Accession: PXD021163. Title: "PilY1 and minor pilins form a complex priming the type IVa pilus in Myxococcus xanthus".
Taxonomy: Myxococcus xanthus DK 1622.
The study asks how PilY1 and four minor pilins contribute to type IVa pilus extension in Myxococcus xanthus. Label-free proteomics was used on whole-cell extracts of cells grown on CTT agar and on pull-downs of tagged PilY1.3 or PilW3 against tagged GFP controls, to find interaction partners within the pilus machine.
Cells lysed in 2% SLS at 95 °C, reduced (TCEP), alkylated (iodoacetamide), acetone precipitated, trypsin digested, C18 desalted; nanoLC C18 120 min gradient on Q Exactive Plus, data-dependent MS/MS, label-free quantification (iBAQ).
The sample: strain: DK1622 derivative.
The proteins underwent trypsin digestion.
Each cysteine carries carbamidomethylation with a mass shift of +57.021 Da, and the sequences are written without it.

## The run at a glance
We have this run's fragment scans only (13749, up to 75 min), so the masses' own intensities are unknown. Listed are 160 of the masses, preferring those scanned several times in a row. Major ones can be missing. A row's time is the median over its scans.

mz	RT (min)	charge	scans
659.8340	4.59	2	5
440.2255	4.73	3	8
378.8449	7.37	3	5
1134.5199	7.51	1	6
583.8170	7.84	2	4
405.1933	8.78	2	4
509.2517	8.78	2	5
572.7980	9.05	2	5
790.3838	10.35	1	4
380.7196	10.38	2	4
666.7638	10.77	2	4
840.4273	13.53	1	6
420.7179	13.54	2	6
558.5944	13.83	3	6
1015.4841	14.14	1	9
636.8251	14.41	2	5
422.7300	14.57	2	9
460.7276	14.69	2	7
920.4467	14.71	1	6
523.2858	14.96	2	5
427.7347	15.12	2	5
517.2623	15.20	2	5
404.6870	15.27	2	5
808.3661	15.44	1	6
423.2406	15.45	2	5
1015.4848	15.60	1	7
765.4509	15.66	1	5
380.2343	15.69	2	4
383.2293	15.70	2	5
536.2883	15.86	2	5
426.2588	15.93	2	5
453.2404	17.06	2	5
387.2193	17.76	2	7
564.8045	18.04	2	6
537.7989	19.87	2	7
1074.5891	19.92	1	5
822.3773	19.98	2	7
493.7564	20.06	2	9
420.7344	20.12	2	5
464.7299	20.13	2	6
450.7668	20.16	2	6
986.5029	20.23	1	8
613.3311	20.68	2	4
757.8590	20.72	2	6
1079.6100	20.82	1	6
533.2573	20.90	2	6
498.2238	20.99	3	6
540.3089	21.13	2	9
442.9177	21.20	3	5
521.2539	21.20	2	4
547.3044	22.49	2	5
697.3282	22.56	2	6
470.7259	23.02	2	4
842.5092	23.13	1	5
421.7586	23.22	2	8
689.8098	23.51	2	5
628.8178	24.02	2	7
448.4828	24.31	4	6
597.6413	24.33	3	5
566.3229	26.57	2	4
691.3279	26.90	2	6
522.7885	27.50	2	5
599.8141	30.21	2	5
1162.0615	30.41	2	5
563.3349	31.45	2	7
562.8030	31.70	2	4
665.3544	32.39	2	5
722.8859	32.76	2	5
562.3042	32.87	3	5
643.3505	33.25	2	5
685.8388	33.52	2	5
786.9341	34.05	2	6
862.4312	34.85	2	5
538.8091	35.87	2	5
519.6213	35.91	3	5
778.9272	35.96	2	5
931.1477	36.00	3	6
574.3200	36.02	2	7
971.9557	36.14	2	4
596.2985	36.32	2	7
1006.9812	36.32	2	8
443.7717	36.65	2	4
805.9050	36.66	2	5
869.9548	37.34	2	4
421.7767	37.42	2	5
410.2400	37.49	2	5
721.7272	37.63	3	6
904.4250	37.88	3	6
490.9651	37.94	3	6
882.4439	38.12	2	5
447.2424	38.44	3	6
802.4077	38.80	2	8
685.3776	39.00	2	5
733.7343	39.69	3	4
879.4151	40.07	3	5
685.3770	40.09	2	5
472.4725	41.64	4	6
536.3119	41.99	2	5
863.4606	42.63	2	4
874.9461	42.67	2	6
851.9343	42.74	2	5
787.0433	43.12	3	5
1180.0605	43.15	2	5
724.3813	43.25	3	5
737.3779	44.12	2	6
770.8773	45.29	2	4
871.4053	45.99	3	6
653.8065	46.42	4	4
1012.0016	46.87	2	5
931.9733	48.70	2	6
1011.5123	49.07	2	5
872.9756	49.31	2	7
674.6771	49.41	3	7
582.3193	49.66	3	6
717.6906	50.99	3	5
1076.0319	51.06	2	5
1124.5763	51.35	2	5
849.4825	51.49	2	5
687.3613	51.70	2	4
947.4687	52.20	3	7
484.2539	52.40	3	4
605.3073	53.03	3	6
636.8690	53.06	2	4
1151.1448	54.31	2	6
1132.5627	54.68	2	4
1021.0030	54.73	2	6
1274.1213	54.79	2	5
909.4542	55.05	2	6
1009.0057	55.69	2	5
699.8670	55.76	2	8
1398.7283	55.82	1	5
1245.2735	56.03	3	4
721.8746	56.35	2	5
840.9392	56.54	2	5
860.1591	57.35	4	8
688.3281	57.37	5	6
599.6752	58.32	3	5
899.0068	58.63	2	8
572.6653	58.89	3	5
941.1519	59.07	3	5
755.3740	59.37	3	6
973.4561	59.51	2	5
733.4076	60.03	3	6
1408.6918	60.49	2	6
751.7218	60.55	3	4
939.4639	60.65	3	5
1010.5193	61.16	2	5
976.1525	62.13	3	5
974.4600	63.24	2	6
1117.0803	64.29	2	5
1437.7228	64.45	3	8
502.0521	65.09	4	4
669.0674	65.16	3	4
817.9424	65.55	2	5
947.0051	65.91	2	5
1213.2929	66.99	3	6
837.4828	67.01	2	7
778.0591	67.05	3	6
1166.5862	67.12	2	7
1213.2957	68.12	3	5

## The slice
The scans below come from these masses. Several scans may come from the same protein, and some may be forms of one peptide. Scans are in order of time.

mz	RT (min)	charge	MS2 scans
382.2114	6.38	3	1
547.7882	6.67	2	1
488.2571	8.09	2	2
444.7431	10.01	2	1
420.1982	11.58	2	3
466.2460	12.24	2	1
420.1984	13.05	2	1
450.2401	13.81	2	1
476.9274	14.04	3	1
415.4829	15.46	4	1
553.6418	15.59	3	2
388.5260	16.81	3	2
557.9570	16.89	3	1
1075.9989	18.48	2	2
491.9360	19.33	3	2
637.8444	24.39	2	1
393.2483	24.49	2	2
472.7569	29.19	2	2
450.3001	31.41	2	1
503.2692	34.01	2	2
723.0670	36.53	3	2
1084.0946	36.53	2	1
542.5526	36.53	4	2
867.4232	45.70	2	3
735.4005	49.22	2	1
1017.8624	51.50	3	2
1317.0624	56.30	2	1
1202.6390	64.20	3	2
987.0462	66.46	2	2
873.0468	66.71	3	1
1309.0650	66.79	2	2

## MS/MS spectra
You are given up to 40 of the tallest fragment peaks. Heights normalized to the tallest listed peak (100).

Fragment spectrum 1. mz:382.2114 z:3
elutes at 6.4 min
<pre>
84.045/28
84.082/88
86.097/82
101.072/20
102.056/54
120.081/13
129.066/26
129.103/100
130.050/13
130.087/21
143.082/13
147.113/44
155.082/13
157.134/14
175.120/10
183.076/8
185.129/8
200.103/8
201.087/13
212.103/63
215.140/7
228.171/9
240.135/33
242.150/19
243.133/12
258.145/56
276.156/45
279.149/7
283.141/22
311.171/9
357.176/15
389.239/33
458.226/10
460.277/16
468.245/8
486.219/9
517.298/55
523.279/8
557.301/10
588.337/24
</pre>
What it could be:
1) VKEAEAGAIEK: 0.99
From: Inner membrane protein YqiK (MXAN_3571, Q1D6G2)
Annotated peaks: 147.113 [y1], 276.156 [y2], 389.239 [y3], 460.277 [y4], 517.298 [y5], 588.337 [y6], 523.279 [y10^2], 228.171 [b2], 279.149 [b5^2], 129.103 [y1-H2O], 130.087 [y1-NH3], 258.145 [y2-H2O], 200.103 [AGA internal], 242.150 [GAI internal], 458.226 [KEAE internal], 84.045 [E-H2O immonium], 84.082 [K-NH3 immonium], 86.097 [L/I immonium], 102.056 [E immonium]

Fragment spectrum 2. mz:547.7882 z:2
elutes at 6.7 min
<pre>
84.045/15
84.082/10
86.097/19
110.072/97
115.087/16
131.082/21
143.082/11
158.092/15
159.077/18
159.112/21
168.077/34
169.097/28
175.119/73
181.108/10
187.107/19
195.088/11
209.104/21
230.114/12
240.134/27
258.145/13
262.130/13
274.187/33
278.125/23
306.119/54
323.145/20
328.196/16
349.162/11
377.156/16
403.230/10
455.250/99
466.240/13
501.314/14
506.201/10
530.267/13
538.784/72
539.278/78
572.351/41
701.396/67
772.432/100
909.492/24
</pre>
What it could be:
1) QGHAEANIVR: 0.99
From: Inner membrane protein YqiK (MXAN_3571, Q1D6G2)
Annotated peaks: 175.119 [y1], 274.187 [y2], 501.314 [y4], 572.351 [y5], 701.396 [y6], 772.432 [y7], 909.492 [y8], 455.250 [y8^2], 323.145 [b3], 168.077 [b2-H2O], 306.119 [b3-NH3], 377.156 [b4-NH3], 506.201 [b5-NH3], 158.092 [a2], 538.784 [precursor-H2O^2], 539.278 [precursor-NH3^2], 181.108 [HA-CO internal], 195.088 [GH internal], 209.104 [HA internal], 84.045 [E-H2O immonium], 86.097 [L/I immonium], 110.072 [H immonium]

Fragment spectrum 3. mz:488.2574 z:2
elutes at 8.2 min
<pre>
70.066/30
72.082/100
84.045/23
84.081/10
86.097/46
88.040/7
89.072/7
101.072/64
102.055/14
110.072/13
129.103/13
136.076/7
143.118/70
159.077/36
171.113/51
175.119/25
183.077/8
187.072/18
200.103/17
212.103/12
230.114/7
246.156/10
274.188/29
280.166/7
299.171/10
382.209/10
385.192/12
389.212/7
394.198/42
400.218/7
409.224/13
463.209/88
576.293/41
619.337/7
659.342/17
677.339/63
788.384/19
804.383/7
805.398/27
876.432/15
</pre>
What it could be:
1) VAQTIGCAR: 0.99
From: Inner membrane protein YqiK (MXAN_3571, Q1D6G2)
Annotated peaks: 175.119 [y1], 246.156 [y2], 463.209 [y4], 576.293 [y5], 677.339 [y6], 805.398 [y7], 876.432 [y8], 171.113 [b2], 299.171 [b3], 400.218 [b4], 394.198 [y7-H2O^2], 382.209 [b4-H2O], 143.118 [a2], 200.103 [AQ internal], 212.103 [QT-H2O internal], 230.114 [QT internal], 72.082 [V immonium], 84.045 [Q-NH3 immonium], 86.097 [L/I immonium], 101.072 [Q immonium]

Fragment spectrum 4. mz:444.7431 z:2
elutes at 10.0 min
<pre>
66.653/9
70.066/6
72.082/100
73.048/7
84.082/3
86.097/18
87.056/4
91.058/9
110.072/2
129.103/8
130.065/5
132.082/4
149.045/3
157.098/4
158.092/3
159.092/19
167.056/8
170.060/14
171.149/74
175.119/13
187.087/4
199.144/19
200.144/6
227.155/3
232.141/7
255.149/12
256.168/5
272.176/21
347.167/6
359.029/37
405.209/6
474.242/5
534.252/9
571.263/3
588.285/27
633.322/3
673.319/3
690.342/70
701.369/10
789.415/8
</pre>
What it could be:
1) VVGVETER: 0.99
From: Inner membrane protein YqiK (MXAN_3571, Q1D6G2)
Annotated peaks: 175.119 [y1], 405.209 [y3], 534.252 [y4], 633.322 [y5], 690.342 [y6], 789.415 [y7], 199.144 [b2], 256.168 [b3], 158.092 [y1-NH3], 673.319 [y6-NH3], 171.149 [a2], 129.103 [VG-CO internal], 157.098 [VG internal], 72.082 [V immonium]

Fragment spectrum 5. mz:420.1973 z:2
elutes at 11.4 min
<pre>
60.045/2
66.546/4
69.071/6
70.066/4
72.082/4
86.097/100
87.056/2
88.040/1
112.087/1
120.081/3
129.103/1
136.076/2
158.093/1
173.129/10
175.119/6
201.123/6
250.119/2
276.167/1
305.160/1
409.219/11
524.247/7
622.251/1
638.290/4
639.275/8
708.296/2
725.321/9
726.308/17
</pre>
What it could be:
1) LSDAYDR: 0.98
From: Uncharacterized protein (MXAN_6147, Q1CZ95)
Annotated peaks: 175.119 [y1], 524.247 [y4], 639.275 [y5], 726.308 [y6], 201.123 [b2], 158.093 [y1-NH3], 622.251 [y5-NH3], 708.296 [y6-H2O], 173.129 [a2], 60.045 [S immonium], 86.097 [L/I immonium], 88.040 [D immonium], 112.087 [R-NH3 immonium], 136.076 [Y immonium]

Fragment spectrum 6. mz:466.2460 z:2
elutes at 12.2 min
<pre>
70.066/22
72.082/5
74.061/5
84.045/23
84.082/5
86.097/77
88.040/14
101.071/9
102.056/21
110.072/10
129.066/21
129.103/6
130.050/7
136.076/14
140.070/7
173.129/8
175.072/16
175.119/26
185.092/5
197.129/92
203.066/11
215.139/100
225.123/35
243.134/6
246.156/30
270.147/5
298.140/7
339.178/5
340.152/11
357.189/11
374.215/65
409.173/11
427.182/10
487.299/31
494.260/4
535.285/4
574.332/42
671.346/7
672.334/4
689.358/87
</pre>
What it could be:
1) EIDSIQAR: 0.99
From: Inner membrane protein YqiK (MXAN_3571, Q1D6G2)
Annotated peaks: 175.119 [y1], 246.156 [y2], 374.215 [y3], 487.299 [y4], 574.332 [y5], 689.358 [y6], 243.134 [b2], 357.189 [y3-NH3], 671.346 [y6-H2O], 672.334 [y6-NH3], 225.123 [b2-H2O], 340.152 [b3-H2O], 427.182 [b4-H2O], 102.056 [a1], 215.139 [a2], 175.072 [DS-CO internal], 203.066 [DS internal], 84.045 [E-H2O immonium], 86.097 [L/I immonium], 88.040 [D immonium], 101.071 [Q immonium]

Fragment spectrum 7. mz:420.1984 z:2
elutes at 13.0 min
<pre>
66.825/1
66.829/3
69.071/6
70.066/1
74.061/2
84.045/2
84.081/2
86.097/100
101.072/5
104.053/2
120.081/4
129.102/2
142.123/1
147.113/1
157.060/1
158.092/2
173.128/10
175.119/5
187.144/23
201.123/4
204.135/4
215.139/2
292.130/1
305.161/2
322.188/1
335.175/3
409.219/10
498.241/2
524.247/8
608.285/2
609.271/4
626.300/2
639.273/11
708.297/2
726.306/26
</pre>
The same precursor as scan 5, but 2 min later. Recurring here: that scan's b2, y1, y4, y5 and y6.
What it could be:
1) LSDAYDR: 0.98
From: Uncharacterized protein (MXAN_6147, Q1CZ95)
Annotated peaks: 175.119 [y1], 524.247 [y4], 639.273 [y5], 726.306 [y6], 201.123 [b2], 158.092 [y1-NH3], 708.297 [y6-H2O], 173.128 [a2], 86.097 [L/I immonium]

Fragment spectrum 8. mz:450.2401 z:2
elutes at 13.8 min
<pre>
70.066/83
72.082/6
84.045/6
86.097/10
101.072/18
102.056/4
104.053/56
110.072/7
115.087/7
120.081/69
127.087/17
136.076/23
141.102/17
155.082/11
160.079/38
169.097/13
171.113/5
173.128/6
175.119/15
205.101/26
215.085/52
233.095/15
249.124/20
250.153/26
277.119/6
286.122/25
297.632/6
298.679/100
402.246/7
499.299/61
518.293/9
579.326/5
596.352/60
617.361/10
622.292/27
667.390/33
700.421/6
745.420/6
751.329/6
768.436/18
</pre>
What it could be:
1) MTAPPGVAR: 0.99
From: Uncharacterized protein (MXAN_1170, Q1DD43)
Annotated peaks: 175.119 [y1], 402.246 [y4], 499.299 [y5], 250.153 [y5^2], 596.352 [y6], 298.679 [y6^2], 667.390 [y7], 768.436 [y8], 233.095 [b2], 579.326 [y6-NH3], 215.085 [b2-H2O], 286.122 [b3-H2O], 205.101 [a2], 127.087 [PG-CO internal], 141.102 [AP-CO internal], 155.082 [PG internal], 169.097 [AP internal], 171.113 [VA internal], 70.066 [P immonium], 72.082 [V immonium], 104.053 [M immonium]

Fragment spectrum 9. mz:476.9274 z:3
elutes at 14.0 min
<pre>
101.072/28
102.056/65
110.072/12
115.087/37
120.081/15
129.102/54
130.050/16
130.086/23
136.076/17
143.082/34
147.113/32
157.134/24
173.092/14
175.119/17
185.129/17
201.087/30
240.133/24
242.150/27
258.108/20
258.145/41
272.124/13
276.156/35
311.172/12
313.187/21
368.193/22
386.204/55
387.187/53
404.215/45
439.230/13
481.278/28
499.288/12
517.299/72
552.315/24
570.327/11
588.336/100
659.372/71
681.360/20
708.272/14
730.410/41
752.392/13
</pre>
What it could be:
1) EKQLAEAAAIQEK: 0.99
From: Inner membrane protein YqiK (MXAN_3571, Q1D6G2)
Annotated peaks: 147.113 [y1], 276.156 [y2], 404.215 [y3], 517.299 [y4], 588.336 [y5], 659.372 [y6], 730.410 [y7], 258.145 [b2], 386.204 [b3], 499.288 [b4], 570.327 [b5], 129.102 [y1-H2O], 130.086 [y1-NH3], 387.187 [y3-NH3], 240.133 [b2-H2O], 368.193 [b3-H2O], 481.278 [b4-H2O], 552.315 [b5-H2O], 681.360 [b6-H2O], 752.392 [b7-H2O], 102.056 [a1], 115.087 [AA-CO internal], 143.082 [AA internal], 157.134 [LA-CO internal], 173.092 [AE-CO internal], 185.129 [LA internal], 201.087 [AE internal], 242.150 [QL internal], 258.108 [QE internal], 272.124 [AEA internal], 313.187 [QLA internal], 101.072 [Q immonium]

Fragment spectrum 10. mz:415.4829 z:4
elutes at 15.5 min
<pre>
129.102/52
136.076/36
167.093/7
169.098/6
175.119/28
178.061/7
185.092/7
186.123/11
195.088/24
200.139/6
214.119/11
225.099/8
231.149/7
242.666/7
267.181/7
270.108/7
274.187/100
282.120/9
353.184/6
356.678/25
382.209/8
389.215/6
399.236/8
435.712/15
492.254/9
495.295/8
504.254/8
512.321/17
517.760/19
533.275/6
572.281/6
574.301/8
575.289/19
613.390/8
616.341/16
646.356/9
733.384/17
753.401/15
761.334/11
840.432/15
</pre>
What it could be:
1) GKVNLIGHSHGGLDVR: 0.99
From: Lactonizing lipase (MXAN_5522, Q1D108)
Annotated peaks: 175.119 [y1], 274.187 [y2], 389.215 [y3], 616.341 [y6], 753.401 [y7], 840.432 [y8], 517.760 [y10^2], 574.301 [y11^2], 186.123 [b2], 399.236 [b4], 512.321 [b5], 169.098 [b2-NH3], 267.181 [b3-H2O], 382.209 [b4-NH3], 495.295 [b5-NH3], 167.093 [GH-CO internal], 195.088 [GH internal], 214.119 [VN internal], 225.099 [HS internal], 282.120 [GHS internal]

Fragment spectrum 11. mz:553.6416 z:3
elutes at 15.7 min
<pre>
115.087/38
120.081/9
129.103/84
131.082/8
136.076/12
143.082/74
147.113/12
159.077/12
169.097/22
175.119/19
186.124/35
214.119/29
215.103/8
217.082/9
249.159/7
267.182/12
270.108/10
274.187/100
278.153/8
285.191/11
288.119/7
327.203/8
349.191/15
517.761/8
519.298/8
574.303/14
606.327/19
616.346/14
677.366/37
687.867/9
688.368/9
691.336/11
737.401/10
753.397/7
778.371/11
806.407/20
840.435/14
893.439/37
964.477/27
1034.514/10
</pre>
The same neutral mass as scan 10, at another charge and at about the same time. Recurring here: scan 10's b2, y1, y2, y6, y7, y8, y10^2 and y11^2.
What it could be:
1) GKVNLIGHSHGGLDVR: 0.99
From: Lactonizing lipase (MXAN_5522, Q1D108)
Annotated peaks: 175.119 [y1], 274.187 [y2], 616.346 [y6], 753.397 [y7], 840.435 [y8], 1034.514 [y10], 517.761 [y10^2], 574.303 [y11^2], 687.867 [y13^2], 737.401 [y14^2], 186.124 [b2], 285.191 [b3], 169.097 [b2-NH3], 267.182 [b3-H2O], 327.203 [VNL internal], 688.368 [y13^2 13C]

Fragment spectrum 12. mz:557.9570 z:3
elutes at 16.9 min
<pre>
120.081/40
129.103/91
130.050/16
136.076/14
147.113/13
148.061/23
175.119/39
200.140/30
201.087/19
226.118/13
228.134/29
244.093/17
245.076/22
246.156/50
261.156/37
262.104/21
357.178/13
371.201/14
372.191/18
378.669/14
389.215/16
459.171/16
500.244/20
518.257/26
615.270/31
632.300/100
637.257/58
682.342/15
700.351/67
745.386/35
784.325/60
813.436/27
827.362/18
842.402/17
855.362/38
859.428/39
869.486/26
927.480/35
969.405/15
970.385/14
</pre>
What it could be:
1) IKAEEEININEQNK: 0.99
From: Inner membrane protein YqiK (MXAN_3571, Q1D6G2)
Annotated peaks: 147.113 [y1], 261.156 [y2], 389.215 [y3], 518.257 [y4], 632.300 [y5], 745.386 [y6], 859.428 [y7], 700.351 [b6], 813.436 [b7], 927.480 [b8], 129.103 [y1-H2O], 372.191 [y3-NH3], 500.244 [y4-H2O], 615.270 [y5-NH3], 842.402 [y7-NH3], 682.342 [b6-H2O], 200.140 [KA internal], 201.087 [AE internal], 228.134 [IN internal], 244.093 [NE internal], 357.178 [EIN internal], 459.171 [AEEE internal]

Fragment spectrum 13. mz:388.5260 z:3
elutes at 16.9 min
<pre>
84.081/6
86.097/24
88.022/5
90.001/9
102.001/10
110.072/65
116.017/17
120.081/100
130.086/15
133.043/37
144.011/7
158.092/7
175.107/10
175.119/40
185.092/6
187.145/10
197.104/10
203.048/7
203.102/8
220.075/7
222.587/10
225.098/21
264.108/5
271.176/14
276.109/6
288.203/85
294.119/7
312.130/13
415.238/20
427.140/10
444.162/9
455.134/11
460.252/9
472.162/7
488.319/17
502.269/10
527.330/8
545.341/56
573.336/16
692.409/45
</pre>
What it could be:
1) CSSHFGTVLR: 0.99
From: Lactonizing lipase (MXAN_5522, Q1D108)
Annotated peaks: 175.119 [y1], 288.203 [y2], 488.319 [y4], 545.341 [y5], 692.409 [y6], 415.238 [y7^2], 502.269 [y9^2], 472.162 [b4], 158.092 [y1-NH3], 271.176 [y2-NH3], 527.330 [y5-H2O], 133.043 [a1], 220.075 [a2], 197.104 [SH-CO internal], 225.098 [SH internal], 294.119 [SSH-H2O internal], 312.130 [SSH internal], 86.097 [L/I immonium], 110.072 [H immonium], 120.081 [F immonium]

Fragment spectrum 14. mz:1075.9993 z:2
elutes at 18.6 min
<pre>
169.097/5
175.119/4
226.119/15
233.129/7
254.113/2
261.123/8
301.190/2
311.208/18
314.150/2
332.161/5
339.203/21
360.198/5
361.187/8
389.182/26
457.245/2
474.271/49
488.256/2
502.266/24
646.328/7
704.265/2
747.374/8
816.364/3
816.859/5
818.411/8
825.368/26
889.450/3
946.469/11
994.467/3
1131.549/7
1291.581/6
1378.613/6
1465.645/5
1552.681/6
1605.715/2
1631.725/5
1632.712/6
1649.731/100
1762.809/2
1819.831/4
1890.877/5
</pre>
What it could be:
1) YPAGIPSSSCGQGAATGTQGQR: 0.99
From: Lactonizing lipase (MXAN_5522, Q1D108)
Annotated peaks: 175.119 [y1], 360.198 [y3], 488.256 [y4], 646.328 [y6], 747.374 [y7], 818.411 [y8], 889.450 [y9], 946.469 [y10], 1131.549 [y12], 1291.581 [y13], 1378.613 [y14], 1465.645 [y15], 1552.681 [y16], 1649.731 [y17], 825.368 [y17^2], 1762.809 [y18], 1819.831 [y19], 1890.877 [y20], 994.467 [y21^2], 261.123 [b2], 332.161 [b3], 389.182 [b4], 502.266 [b5], 1631.725 [y17-H2O], 1632.712 [y17-NH3], 816.364 [y17-H2O^2], 816.859 [y17-NH3^2], 314.150 [b3-H2O], 233.129 [a2], 361.187 [a4], 474.271 [a5], 169.097 [PA internal], 226.119 [PAG internal], 339.203 [PAGI internal]

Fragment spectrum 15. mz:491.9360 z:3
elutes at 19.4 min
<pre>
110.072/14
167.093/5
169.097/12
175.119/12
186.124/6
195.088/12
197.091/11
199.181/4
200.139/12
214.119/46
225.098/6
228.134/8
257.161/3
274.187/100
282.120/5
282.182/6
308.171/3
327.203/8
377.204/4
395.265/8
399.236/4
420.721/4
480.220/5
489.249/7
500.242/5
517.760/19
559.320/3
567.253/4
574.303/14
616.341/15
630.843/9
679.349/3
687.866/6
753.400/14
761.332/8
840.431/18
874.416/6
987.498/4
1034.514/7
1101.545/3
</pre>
Compared with scan 10, this peptide measures about 185.12 Da lighter. Shared peaks include that scan's y1, y2, y6, y7, y8, y10^2 and y11^2. Shifted by that mass: scan 10's b4 to 214.119 (b2 here), b5 to 327.203 (b3 here).
What it could be:
1) VNLIGHSHGGLDVR: 0.99
From: Lactonizing lipase (MXAN_5522, Q1D108)
Annotated peaks: 175.119 [y1], 274.187 [y2], 559.320 [y5], 616.341 [y6], 753.400 [y7], 377.204 [y7^2], 840.431 [y8], 420.721 [y8^2], 489.249 [y9^2], 1034.514 [y10], 517.760 [y10^2], 574.303 [y11^2], 630.843 [y12^2], 687.866 [y13^2], 214.119 [b2], 327.203 [b3], 257.161 [y2-NH3], 679.349 [y13-NH3^2], 197.091 [b2-NH3], 186.124 [a2], 167.093 [GH-CO internal], 195.088 [GH internal], 200.139 [NL-CO internal], 225.098 [HS internal], 228.134 [NL internal], 282.120 [GHS internal], 308.171 [IGH internal], 110.072 [H immonium]

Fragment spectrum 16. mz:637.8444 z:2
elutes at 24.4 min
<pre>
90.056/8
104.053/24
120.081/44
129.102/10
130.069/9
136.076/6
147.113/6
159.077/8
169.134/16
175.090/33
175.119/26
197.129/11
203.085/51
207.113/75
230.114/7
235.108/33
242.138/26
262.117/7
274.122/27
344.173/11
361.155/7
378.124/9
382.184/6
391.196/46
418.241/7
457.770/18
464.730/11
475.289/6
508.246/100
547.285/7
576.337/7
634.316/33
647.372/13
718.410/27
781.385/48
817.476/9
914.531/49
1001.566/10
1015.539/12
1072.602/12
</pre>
What it could be:
1) MAASPVAATSAGLK: 0.99
From: Inner membrane protein YqiK (MXAN_3571, Q1D6G2)
Annotated peaks: 147.113 [y1], 475.289 [y5], 576.337 [y6], 647.372 [y7], 718.410 [y8], 817.476 [y9], 914.531 [y10], 457.770 [y10^2], 1001.566 [y11], 1072.602 [y12], 203.085 [b2], 274.122 [b3], 361.155 [b4], 129.102 [y1-H2O], 175.090 [a2], 230.114 [AAS internal], 104.053 [M immonium]

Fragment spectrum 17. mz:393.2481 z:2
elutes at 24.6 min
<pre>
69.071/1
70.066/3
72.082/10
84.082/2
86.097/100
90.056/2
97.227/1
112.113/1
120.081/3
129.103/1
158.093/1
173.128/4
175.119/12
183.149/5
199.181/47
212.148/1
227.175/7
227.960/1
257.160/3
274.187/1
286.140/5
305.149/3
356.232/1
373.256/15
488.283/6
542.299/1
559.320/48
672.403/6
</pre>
What it could be:
1) LIADVVR: 0.99
From: Inner membrane protein YqiK (MXAN_3571, Q1D6G2)
Annotated peaks: 175.119 [y1], 274.187 [y2], 373.256 [y3], 488.283 [y4], 559.320 [y5], 672.403 [y6], 227.175 [b2], 158.093 [y1-NH3], 257.160 [y2-NH3], 356.232 [y3-NH3], 542.299 [y5-NH3], 199.181 [a2], 286.140 [ADV internal], 72.082 [V immonium], 86.097 [L/I immonium]

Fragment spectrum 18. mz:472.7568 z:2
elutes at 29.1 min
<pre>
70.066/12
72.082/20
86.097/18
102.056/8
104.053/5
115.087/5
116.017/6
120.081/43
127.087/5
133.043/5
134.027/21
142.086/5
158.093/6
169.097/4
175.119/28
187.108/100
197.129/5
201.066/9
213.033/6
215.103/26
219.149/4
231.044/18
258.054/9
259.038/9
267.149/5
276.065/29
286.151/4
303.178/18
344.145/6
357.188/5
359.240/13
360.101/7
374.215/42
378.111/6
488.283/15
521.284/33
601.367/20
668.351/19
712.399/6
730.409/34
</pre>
What it could be:
1) DVELEAIR: 0.99
From: Inner membrane protein YqiK (MXAN_3571, Q1D6G2)
Annotated peaks: 175.119 [y1], 359.240 [y3], 488.283 [y4], 601.367 [y5], 730.409 [y6], 215.103 [b2], 344.145 [b3], 158.093 [y1-NH3], 712.399 [y6-H2O], 187.108 [a2], 72.082 [V immonium], 86.097 [L/I immonium], 102.056 [E immonium]

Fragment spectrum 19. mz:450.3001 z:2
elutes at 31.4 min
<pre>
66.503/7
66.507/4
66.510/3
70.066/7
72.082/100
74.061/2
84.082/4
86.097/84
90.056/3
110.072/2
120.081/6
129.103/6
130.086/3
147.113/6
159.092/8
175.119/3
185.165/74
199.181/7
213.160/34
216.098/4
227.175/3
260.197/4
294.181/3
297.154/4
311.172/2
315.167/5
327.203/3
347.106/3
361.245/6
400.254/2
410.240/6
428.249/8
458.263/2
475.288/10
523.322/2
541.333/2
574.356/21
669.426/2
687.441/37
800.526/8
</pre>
What it could be:
1) VLIVNTLK: 0.99
From: Inner membrane protein YqiK (MXAN_3571, Q1D6G2)
Annotated peaks: 147.113 [y1], 260.197 [y2], 361.245 [y3], 475.288 [y4], 574.356 [y5], 687.441 [y6], 800.526 [y7], 213.160 [b2], 129.103 [y1-H2O], 130.086 [y1-NH3], 458.263 [y4-NH3], 669.426 [y6-H2O], 185.165 [a2], 199.181 [LI-CO internal], 216.098 [NT internal], 227.175 [LI internal], 297.154 [VNT-H2O internal], 315.167 [VNT internal], 327.203 [IVN internal], 428.249 [IVNT internal], 72.082 [V immonium], 74.061 [T immonium], 84.082 [K-NH3 immonium], 86.097 [L/I immonium]

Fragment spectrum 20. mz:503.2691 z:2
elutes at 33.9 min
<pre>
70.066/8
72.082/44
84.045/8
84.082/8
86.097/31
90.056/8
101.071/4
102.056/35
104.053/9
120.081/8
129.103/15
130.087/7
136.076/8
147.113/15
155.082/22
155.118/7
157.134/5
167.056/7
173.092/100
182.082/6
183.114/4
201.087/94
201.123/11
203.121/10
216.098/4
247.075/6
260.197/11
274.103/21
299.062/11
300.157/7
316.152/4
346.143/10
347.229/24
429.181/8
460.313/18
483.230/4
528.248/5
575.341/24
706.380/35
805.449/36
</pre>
What it could be:
1) AEVMDISLK: 0.99
From: Inner membrane protein YqiK (MXAN_3571, Q1D6G2)
Annotated peaks: 147.113 [y1], 260.197 [y2], 347.229 [y3], 460.313 [y4], 575.341 [y5], 706.380 [y6], 805.449 [y7], 201.087 [b2], 300.157 [b3], 129.103 [y1-H2O], 130.087 [y1-NH3], 173.092 [a2], 183.114 [IS-H2O internal], 201.123 [IS internal], 247.075 [MD internal], 316.152 [DIS internal], 346.143 [VMD internal], 72.082 [V immonium], 84.045 [E-H2O immonium], 84.082 [K-NH3 immonium], 86.097 [L/I immonium], 102.056 [E immonium], 104.053 [M immonium]

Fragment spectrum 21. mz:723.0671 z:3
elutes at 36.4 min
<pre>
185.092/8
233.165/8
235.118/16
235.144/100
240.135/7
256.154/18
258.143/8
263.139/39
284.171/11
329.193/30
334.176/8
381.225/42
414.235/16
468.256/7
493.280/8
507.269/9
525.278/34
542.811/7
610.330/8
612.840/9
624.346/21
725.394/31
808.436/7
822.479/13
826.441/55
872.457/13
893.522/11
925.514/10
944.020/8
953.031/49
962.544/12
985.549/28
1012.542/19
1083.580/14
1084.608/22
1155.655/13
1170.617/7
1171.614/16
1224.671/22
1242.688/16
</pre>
What it could be:
1) YVAAVRPDLVASVTTVGSPHK: 0.99
From: Lactonizing lipase (MXAN_5522, Q1D108)
Annotated peaks: 284.171 [y2], 381.225 [y3], 468.256 [y4], 525.278 [y5], 624.346 [y6], 725.394 [y7], 826.441 [y8], 925.514 [y9], 1012.542 [y10], 1083.580 [y11], 953.031 [y19^2], 263.139 [b2], 334.176 [b3], 872.457 [b8], 985.549 [b9], 493.280 [b9^2], 1084.608 [b10], 542.811 [b10^2], 1155.655 [b11], 1242.688 [b12], 507.269 [y5-H2O], 808.436 [y8-H2O], 944.020 [y19-H2O^2], 1224.671 [b12-H2O], 612.840 [b12-H2O^2], 235.144 [a2], 185.092 [SP internal], 235.118 [PH internal], 240.135 [VAS-H2O internal], 258.143 [VAS internal]

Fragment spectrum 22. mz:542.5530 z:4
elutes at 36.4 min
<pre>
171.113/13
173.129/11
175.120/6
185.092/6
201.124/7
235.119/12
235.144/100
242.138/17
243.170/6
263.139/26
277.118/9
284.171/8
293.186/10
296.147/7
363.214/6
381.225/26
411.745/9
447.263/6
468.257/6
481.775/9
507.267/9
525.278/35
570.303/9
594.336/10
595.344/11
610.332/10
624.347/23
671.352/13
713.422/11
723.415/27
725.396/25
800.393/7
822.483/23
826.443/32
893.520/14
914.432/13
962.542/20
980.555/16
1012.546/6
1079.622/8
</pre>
Same neutral mass as scan 21, at another charge and at about the same time. Recurring here: scan 21's y2, y3, y4, y5, y6, y7, y8 and y10.
What it could be:
1) YVAAVRPDLVASVTTVGSPHK: 0.90
From: Lactonizing lipase (MXAN_5522, Q1D108)
Annotated peaks: 284.171 [y2], 381.225 [y3], 468.257 [y4], 525.278 [y5], 624.347 [y6], 725.396 [y7], 826.443 [y8], 1012.546 [y10], 263.139 [b2], 363.214 [y3-H2O], 507.267 [y5-H2O], 235.144 [a2], 171.113 [VA internal], 173.129 [VT-CO internal], 185.092 [SP internal], 201.124 [VT internal], 235.119 [PH internal]

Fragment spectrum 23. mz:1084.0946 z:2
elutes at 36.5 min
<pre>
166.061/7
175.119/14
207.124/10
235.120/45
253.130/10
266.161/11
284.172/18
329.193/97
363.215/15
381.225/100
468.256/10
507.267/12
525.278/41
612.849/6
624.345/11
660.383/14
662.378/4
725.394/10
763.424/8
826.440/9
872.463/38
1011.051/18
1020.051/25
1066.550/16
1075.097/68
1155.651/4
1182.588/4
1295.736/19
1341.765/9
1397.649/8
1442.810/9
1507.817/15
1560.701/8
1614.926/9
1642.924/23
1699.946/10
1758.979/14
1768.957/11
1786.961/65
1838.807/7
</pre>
The same neutral mass as scan 21, at another charge and at about the same time. Recurring here: scan 21's b11, y2, y3, y4, y5, y6, y7 and y8.
What it could be:
1) YVAAVRPDLVASVTTVGSPHK: 0.99
From: Lactonizing lipase (MXAN_5522, Q1D108)
Annotated peaks: 284.172 [y2], 381.225 [y3], 468.256 [y4], 525.278 [y5], 624.345 [y6], 725.394 [y7], 826.440 [y8], 1295.736 [y13], 1507.817 [y15], 660.383 [b6], 872.463 [b8], 1155.651 [b11], 1341.765 [b13], 1442.810 [b14], 1642.924 [b16], 1699.946 [b17], 1786.961 [b18], 1011.051 [b20^2], 266.161 [y2-H2O], 363.215 [y3-H2O], 507.267 [y5-H2O], 1066.550 [y11-NH3], 612.849 [b12-H2O^2], 662.378 [b13-H2O^2], 763.424 [b15-H2O^2], 1768.957 [b18-H2O], 1614.926 [a16], 1758.979 [a18], 1075.097 [precursor-H2O^2], 207.124 [PH-CO internal], 235.120 [PH internal]

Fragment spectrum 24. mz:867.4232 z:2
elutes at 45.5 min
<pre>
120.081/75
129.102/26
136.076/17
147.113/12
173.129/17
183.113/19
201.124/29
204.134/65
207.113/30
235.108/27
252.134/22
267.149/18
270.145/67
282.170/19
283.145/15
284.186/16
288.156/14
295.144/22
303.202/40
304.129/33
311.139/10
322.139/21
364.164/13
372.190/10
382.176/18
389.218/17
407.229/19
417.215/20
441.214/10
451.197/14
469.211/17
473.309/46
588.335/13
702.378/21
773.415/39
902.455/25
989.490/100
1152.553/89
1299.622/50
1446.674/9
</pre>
What it could be:
1) LSSFFYSEANDGLVGK: 0.99
From: Lactonizing lipase (MXAN_5522, Q1D108)
Annotated peaks: 147.113 [y1], 204.134 [y2], 303.202 [y3], 473.309 [y5], 588.335 [y6], 702.378 [y7], 773.415 [y8], 902.455 [y9], 989.490 [y10], 1152.553 [y11], 1299.622 [y12], 201.124 [b2], 288.156 [b3], 129.102 [y1-H2O], 183.113 [b2-H2O], 270.145 [b3-H2O], 417.215 [b4-H2O], 173.129 [a2], 207.113 [SF-CO internal], 235.108 [SF internal], 267.149 [FF-CO internal], 283.145 [FY-CO internal], 295.144 [FF internal], 304.129 [SSF-H2O internal], 311.139 [FY internal], 322.139 [SSF internal], 364.164 [SFF-H2O internal], 382.176 [SFF internal], 469.211 [SSFF internal], 120.081 [F immonium], 136.076 [Y immonium]

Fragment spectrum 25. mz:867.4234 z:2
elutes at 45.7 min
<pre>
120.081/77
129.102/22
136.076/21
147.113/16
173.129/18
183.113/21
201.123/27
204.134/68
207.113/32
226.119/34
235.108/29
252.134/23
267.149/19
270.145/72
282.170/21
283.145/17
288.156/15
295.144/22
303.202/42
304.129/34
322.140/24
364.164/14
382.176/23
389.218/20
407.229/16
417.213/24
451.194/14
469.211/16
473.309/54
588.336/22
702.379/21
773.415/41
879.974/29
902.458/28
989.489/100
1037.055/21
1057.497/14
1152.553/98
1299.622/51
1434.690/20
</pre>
Same precursor as scan 24 and at about the same time. Shared peaks include scan 24's y5, y6, y7, y8, y9, y10, y11 and y12.
What it could be:
1) LSSFFYSEANDGLVGK: 0.99
From: Lactonizing lipase (MXAN_5522, Q1D108)
Annotated peaks: 147.113 [y1], 204.134 [y2], 303.202 [y3], 473.309 [y5], 588.336 [y6], 702.379 [y7], 773.415 [y8], 902.458 [y9], 989.489 [y10], 1152.553 [y11], 1299.622 [y12], 201.123 [b2], 288.156 [b3], 129.102 [y1-H2O], 183.113 [b2-H2O], 270.145 [b3-H2O], 417.213 [b4-H2O], 173.129 [a2], 207.113 [SF-CO internal], 235.108 [SF internal], 267.149 [FF-CO internal], 295.144 [FF internal], 304.129 [SSF-H2O internal], 322.140 [SSF internal], 364.164 [SFF-H2O internal], 382.176 [SFF internal], 469.211 [SSFF internal], 120.081 [F immonium], 136.076 [Y immonium]

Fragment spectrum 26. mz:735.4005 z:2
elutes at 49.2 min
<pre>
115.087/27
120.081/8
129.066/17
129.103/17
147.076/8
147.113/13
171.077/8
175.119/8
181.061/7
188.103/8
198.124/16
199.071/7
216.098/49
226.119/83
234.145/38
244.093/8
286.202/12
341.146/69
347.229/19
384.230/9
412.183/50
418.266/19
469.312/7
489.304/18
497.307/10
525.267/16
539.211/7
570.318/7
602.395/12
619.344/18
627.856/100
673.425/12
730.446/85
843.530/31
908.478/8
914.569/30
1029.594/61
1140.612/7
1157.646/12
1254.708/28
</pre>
What it could be:
1) TNPQDAIGALAALSK: 0.99
From: Lactonizing lipase (MXAN_5522, Q1D108)
Annotated peaks: 147.113 [y1], 234.145 [y2], 347.229 [y3], 418.266 [y4], 489.304 [y5], 673.425 [y7], 730.446 [y8], 843.530 [y9], 914.569 [y10], 1029.594 [y11], 1157.646 [y12], 1254.708 [y13], 627.856 [y13^2], 216.098 [b2], 129.103 [y1-H2O], 619.344 [y13-NH3^2], 199.071 [b2-NH3], 539.211 [b5-NH3], 188.103 [a2], 129.066 [GA internal], 198.124 [PQ-CO internal], 226.119 [PQ internal], 244.093 [QD internal], 341.146 [PQD internal], 412.183 [PQDA internal], 525.267 [PQDAI internal]

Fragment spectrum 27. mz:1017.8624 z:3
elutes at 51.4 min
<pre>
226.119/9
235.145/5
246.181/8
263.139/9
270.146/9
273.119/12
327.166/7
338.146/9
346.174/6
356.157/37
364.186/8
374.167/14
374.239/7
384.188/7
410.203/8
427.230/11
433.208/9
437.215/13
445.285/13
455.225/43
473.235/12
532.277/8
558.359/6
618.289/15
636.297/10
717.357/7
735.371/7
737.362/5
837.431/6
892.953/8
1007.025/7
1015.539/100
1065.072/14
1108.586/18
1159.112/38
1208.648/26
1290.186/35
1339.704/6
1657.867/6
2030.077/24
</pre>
What it could be:
1) SGGATVYVTSVPQFNTTEQRGEALLAQVK: 0.90
From: Lactonizing lipase (MXAN_5522, Q1D108)
Annotated peaks: 246.181 [y2], 374.239 [y3], 558.359 [y5], 1657.867 [y15], 2030.077 [y18], 1015.539 [y18^2], 1065.072 [y19^2], 1108.586 [y20^2], 1159.112 [y21^2], 1208.648 [y22^2], 1290.186 [y23^2], 1339.704 [y24^2], 273.119 [b4], 374.167 [b5], 473.235 [b6], 636.297 [b7], 735.371 [b8], 1007.025 [y18-NH3^2], 356.157 [b5-H2O], 455.225 [b6-H2O], 618.289 [b7-H2O], 717.357 [b8-H2O], 346.174 [a5], 226.119 [PQ internal], 235.145 [VY-CO internal], 263.139 [VY internal], 364.186 [TVY internal]

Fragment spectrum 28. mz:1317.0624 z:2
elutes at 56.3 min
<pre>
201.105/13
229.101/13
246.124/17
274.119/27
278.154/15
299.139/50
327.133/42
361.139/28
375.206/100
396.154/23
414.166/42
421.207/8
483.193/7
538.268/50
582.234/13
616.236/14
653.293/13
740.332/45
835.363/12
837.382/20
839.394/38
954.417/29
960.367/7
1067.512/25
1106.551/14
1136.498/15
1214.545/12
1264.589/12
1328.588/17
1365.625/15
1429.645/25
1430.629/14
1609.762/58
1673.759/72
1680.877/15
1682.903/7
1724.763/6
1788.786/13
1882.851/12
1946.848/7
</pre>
What it could be:
1) YYSWSGTDPFTNM(+15.99)LDVSDYPMK: 0.99
From: Lactonizing lipase (MXAN_5522, Q1D108)
Annotated peaks: 278.154 [y2], 375.206 [y3], 538.268 [y4], 653.293 [y5], 740.332 [y6], 839.394 [y7], 954.417 [y8], 1067.512 [y9], 1214.545 [y10], 1328.588 [y11], 1429.645 [y12], 1673.759 [y14], 837.382 [y14^2], 1788.786 [y15], 1946.848 [y17], 327.133 [b2], 414.166 [b3], 960.367 [b8], 1264.589 [y11-CH4SO], 1609.762 [y14-CH4SO], 1882.851 [y17-CH4SO], 396.154 [b3-H2O], 582.234 [b4-H2O], 299.139 [a2], 201.105 [PM-CO internal], 229.101 [PM internal], 246.124 [SW-CO internal], 274.119 [SW internal]

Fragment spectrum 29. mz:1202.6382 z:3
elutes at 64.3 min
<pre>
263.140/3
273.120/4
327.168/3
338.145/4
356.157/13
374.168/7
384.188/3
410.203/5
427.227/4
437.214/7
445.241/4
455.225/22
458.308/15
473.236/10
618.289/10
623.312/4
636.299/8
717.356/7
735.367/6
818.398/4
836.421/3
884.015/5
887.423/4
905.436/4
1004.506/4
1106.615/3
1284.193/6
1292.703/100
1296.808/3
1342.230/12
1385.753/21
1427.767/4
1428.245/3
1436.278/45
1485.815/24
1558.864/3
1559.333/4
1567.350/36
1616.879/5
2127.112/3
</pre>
Relative to scan 27, the neutral mass is about 554.33 Da heavier. Shared peaks include that scan's b4, b5, b6, b7 and b8. Moved by the same mass, divided by the ion's charge: that scan's y18^2 to 1292.703 (y23^2 here), y19^2 to 1342.230 (y24^2 here), y20^2 to 1385.753 (y25^2 here), y21^2 to 1436.278 (y26^2 here), y22^2 to 1485.815 (y27^2 here).
What it could be:
1) SGGATVYVTSVPQFNTTEQRGEALLAQVKDIVAR: 0.90
From: Lactonizing lipase (MXAN_5522, Q1D108)
Annotated peaks: 458.308 [y4], 1296.808 [y12], 884.015 [y16^2], 1106.615 [y20^2], 1292.703 [y23^2], 1342.230 [y24^2], 1385.753 [y25^2], 1436.278 [y26^2], 1485.815 [y27^2], 1567.350 [y28^2], 1616.879 [y29^2], 273.120 [b4], 374.168 [b5], 473.236 [b6], 636.299 [b7], 735.367 [b8], 836.421 [b9], 1284.193 [y23-NH3^2], 1427.767 [y26-NH3^2], 356.157 [b5-H2O], 455.225 [b6-H2O], 618.289 [b7-H2O], 717.356 [b8-H2O], 818.398 [b9-H2O], 905.436 [b10-H2O], 1004.506 [b11-H2O], 445.241 [a6], 263.140 [VY internal]

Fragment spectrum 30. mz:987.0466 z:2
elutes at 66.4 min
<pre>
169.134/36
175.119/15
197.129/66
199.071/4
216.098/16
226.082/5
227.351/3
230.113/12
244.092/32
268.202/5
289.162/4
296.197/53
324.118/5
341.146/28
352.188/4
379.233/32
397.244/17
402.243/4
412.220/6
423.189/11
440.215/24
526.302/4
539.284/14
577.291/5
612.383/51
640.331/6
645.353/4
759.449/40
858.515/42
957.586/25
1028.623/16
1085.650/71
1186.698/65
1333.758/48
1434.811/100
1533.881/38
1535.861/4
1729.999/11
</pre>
What it could be:
1) NEPVVTFTGAVVFPIINR: 0.99
From: Inner membrane protein YqiK (MXAN_3571, Q1D6G2)
Annotated peaks: 175.119 [y1], 289.162 [y2], 402.243 [y3], 612.383 [y5], 759.449 [y6], 858.515 [y7], 957.586 [y8], 1028.623 [y9], 1085.650 [y10], 1186.698 [y11], 1333.758 [y12], 1434.811 [y13], 1533.881 [y14], 1729.999 [y16], 244.092 [b2], 341.146 [b3], 440.215 [b4], 539.284 [b5], 640.331 [b6], 226.082 [b2-H2O], 324.118 [b3-NH3], 423.189 [b4-NH3], 216.098 [a2], 412.220 [a4], 169.134 [PV-CO internal], 197.129 [PV internal], 230.113 [TGA internal], 296.197 [PVV internal], 397.244 [PVVT internal]

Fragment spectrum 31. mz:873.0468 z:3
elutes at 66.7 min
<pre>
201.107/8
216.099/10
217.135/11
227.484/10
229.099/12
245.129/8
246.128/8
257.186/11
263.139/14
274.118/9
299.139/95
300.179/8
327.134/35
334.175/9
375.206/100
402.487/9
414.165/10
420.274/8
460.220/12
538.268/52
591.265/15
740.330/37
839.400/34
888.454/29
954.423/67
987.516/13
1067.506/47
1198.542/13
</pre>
Compared with scan 28, the neutral mass is about 15.99 Da lighter. Shared peaks include that scan's b2, b3, y3, y4, y6, y7, y8 and y9. Moved by the same mass: scan 28's y10 to 1198.542.
What it could be:
1) YYSWSGTDPFTNMLDVSDYPMK: 0.90
From: Lactonizing lipase (MXAN_5522, Q1D108)
Annotated peaks: 375.206 [y3], 538.268 [y4], 740.330 [y6], 839.400 [y7], 954.423 [y8], 1067.506 [y9], 1198.542 [y10], 327.134 [b2], 414.165 [b3], 591.265 [y10-NH3^2], 299.139 [a2], 201.107 [PM-CO internal], 216.099 [TN internal], 217.135 [PF-CO internal], 229.099 [PM internal], 245.129 [PF internal], 274.118 [SW internal], 460.220 [PFTN internal]

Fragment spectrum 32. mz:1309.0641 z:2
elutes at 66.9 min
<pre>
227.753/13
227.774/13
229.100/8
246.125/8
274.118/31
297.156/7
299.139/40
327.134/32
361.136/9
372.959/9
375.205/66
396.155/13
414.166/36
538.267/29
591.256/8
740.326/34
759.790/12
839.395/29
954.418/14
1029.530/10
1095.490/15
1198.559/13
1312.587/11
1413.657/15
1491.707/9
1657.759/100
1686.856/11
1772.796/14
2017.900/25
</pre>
The same neutral mass as scan 31, in a different charge state and at about the same time. The peaks in common include that scan's b2, b3, y3, y4, y6, y7, y8 and y10.
What it could be:
1) YYSWSGTDPFTNMLDVSDYPMK: 0.99
From: Lactonizing lipase (MXAN_5522, Q1D108)
Annotated peaks: 375.205 [y3], 538.267 [y4], 740.326 [y6], 839.395 [y7], 954.418 [y8], 1198.559 [y10], 1312.587 [y11], 1413.657 [y12], 1657.759 [y14], 1772.796 [y15], 2017.900 [y18], 327.134 [b2], 414.166 [b3], 396.155 [b3-H2O], 299.139 [a2], 229.100 [PM internal], 246.125 [SW-CO internal], 274.118 [SW internal], 361.136 [SGTD internal], 591.256 [PFTNM internal]

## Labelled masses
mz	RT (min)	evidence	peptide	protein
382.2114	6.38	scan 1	VKEAEAGAIEK	Inner membrane protein YqiK (Q1D6G2)
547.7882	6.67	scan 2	QGHAEANIVR	Inner membrane protein YqiK (Q1D6G2)
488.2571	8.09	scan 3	VAQTIGCAR	Inner membrane protein YqiK (Q1D6G2)
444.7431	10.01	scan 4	VVGVETER	Inner membrane protein YqiK (Q1D6G2)
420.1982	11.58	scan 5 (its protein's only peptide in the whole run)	LSDAYDR	Uncharacterized protein (Q1CZ95) (rests on one peptide)
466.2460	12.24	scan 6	EIDSIQAR	Inner membrane protein YqiK (Q1D6G2)
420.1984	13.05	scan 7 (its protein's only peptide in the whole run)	LSDAYDR	Uncharacterized protein (Q1CZ95) (rests on one peptide)
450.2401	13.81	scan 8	MTAPPGVAR	Uncharacterized protein (Q1DD43)
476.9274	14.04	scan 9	EKQLAEAAAIQEK	Inner membrane protein YqiK (Q1D6G2)
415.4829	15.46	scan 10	GKVNLIGHSHGGLDVR	Lactonizing lipase (Q1D108)
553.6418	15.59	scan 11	GKVNLIGHSHGGLDVR	Lactonizing lipase (Q1D108)
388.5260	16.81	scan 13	CSSHFGTVLR	Lactonizing lipase (Q1D108)
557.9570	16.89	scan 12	IKAEEEININEQNK	Inner membrane protein YqiK (Q1D6G2)
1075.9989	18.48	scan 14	YPAGIPSSSCGQGAATGTQGQR	Lactonizing lipase (Q1D108)
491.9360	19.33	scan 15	VNLIGHSHGGLDVR	Lactonizing lipase (Q1D108)
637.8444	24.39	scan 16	MAASPVAATSAGLK	Inner membrane protein YqiK (Q1D6G2)
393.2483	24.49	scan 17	LIADVVR	Inner membrane protein YqiK (Q1D6G2)
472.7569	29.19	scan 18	DVELEAIR	Inner membrane protein YqiK (Q1D6G2)
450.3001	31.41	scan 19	VLIVNTLK	Inner membrane protein YqiK (Q1D6G2)
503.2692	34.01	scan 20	AEVMDISLK	Inner membrane protein YqiK (Q1D6G2)
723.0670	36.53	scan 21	YVAAVRPDLVASVTTVGSPHK	Lactonizing lipase (Q1D108)
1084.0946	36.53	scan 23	YVAAVRPDLVASVTTVGSPHK	Lactonizing lipase (Q1D108)
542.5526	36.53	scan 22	YVAAVRPDLVASVTTVGSPHK	Lactonizing lipase (Q1D108)
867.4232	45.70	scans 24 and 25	LSSFFYSEANDGLVGK	Lactonizing lipase (Q1D108)
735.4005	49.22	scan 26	TNPQDAIGALAALSK	Lactonizing lipase (Q1D108)
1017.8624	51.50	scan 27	SGGATVYVTSVPQFNTTEQRGEALLAQVK	Lactonizing lipase (Q1D108)
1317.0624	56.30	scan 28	YYSWSGTDPFTNM(+15.99)LDVSDYPMK	Lactonizing lipase (Q1D108)
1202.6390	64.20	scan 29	SGGATVYVTSVPQFNTTEQRGEALLAQVKDIVAR	Lactonizing lipase (Q1D108)
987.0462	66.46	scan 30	NEPVVTFTGAVVFPIINR	Inner membrane protein YqiK (Q1D6G2)
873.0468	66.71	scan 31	YYSWSGTDPFTNMLDVSDYPMK	Lactonizing lipase (Q1D108)
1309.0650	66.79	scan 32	YYSWSGTDPFTNMLDVSDYPMK	Lactonizing lipase (Q1D108)

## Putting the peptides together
- Scans 1, 2, 3, 4, 6, 9, 12, 16, 17, 18, 19, 20 and 30: 13 peptides of Inner membrane protein YqiK (MXAN_3571, Q1D6G2). These scans cover residues 38-72, 112-120, 255-262, 283-296, 310-317, 350-356, 478-498, 539-551, 588-595 and 693-706 of its 722 residues.
- Scans 10, 11, 13, 14, 15, 21, 22, 23, 24, 25, 26, 27, 28, 29, 31 and 32: 10 peptides of Lactonizing lipase (MXAN_5522, Q1D108). These scans cover residues 73-106, 110-146, 186-200 and 210-279 of its 319 residues.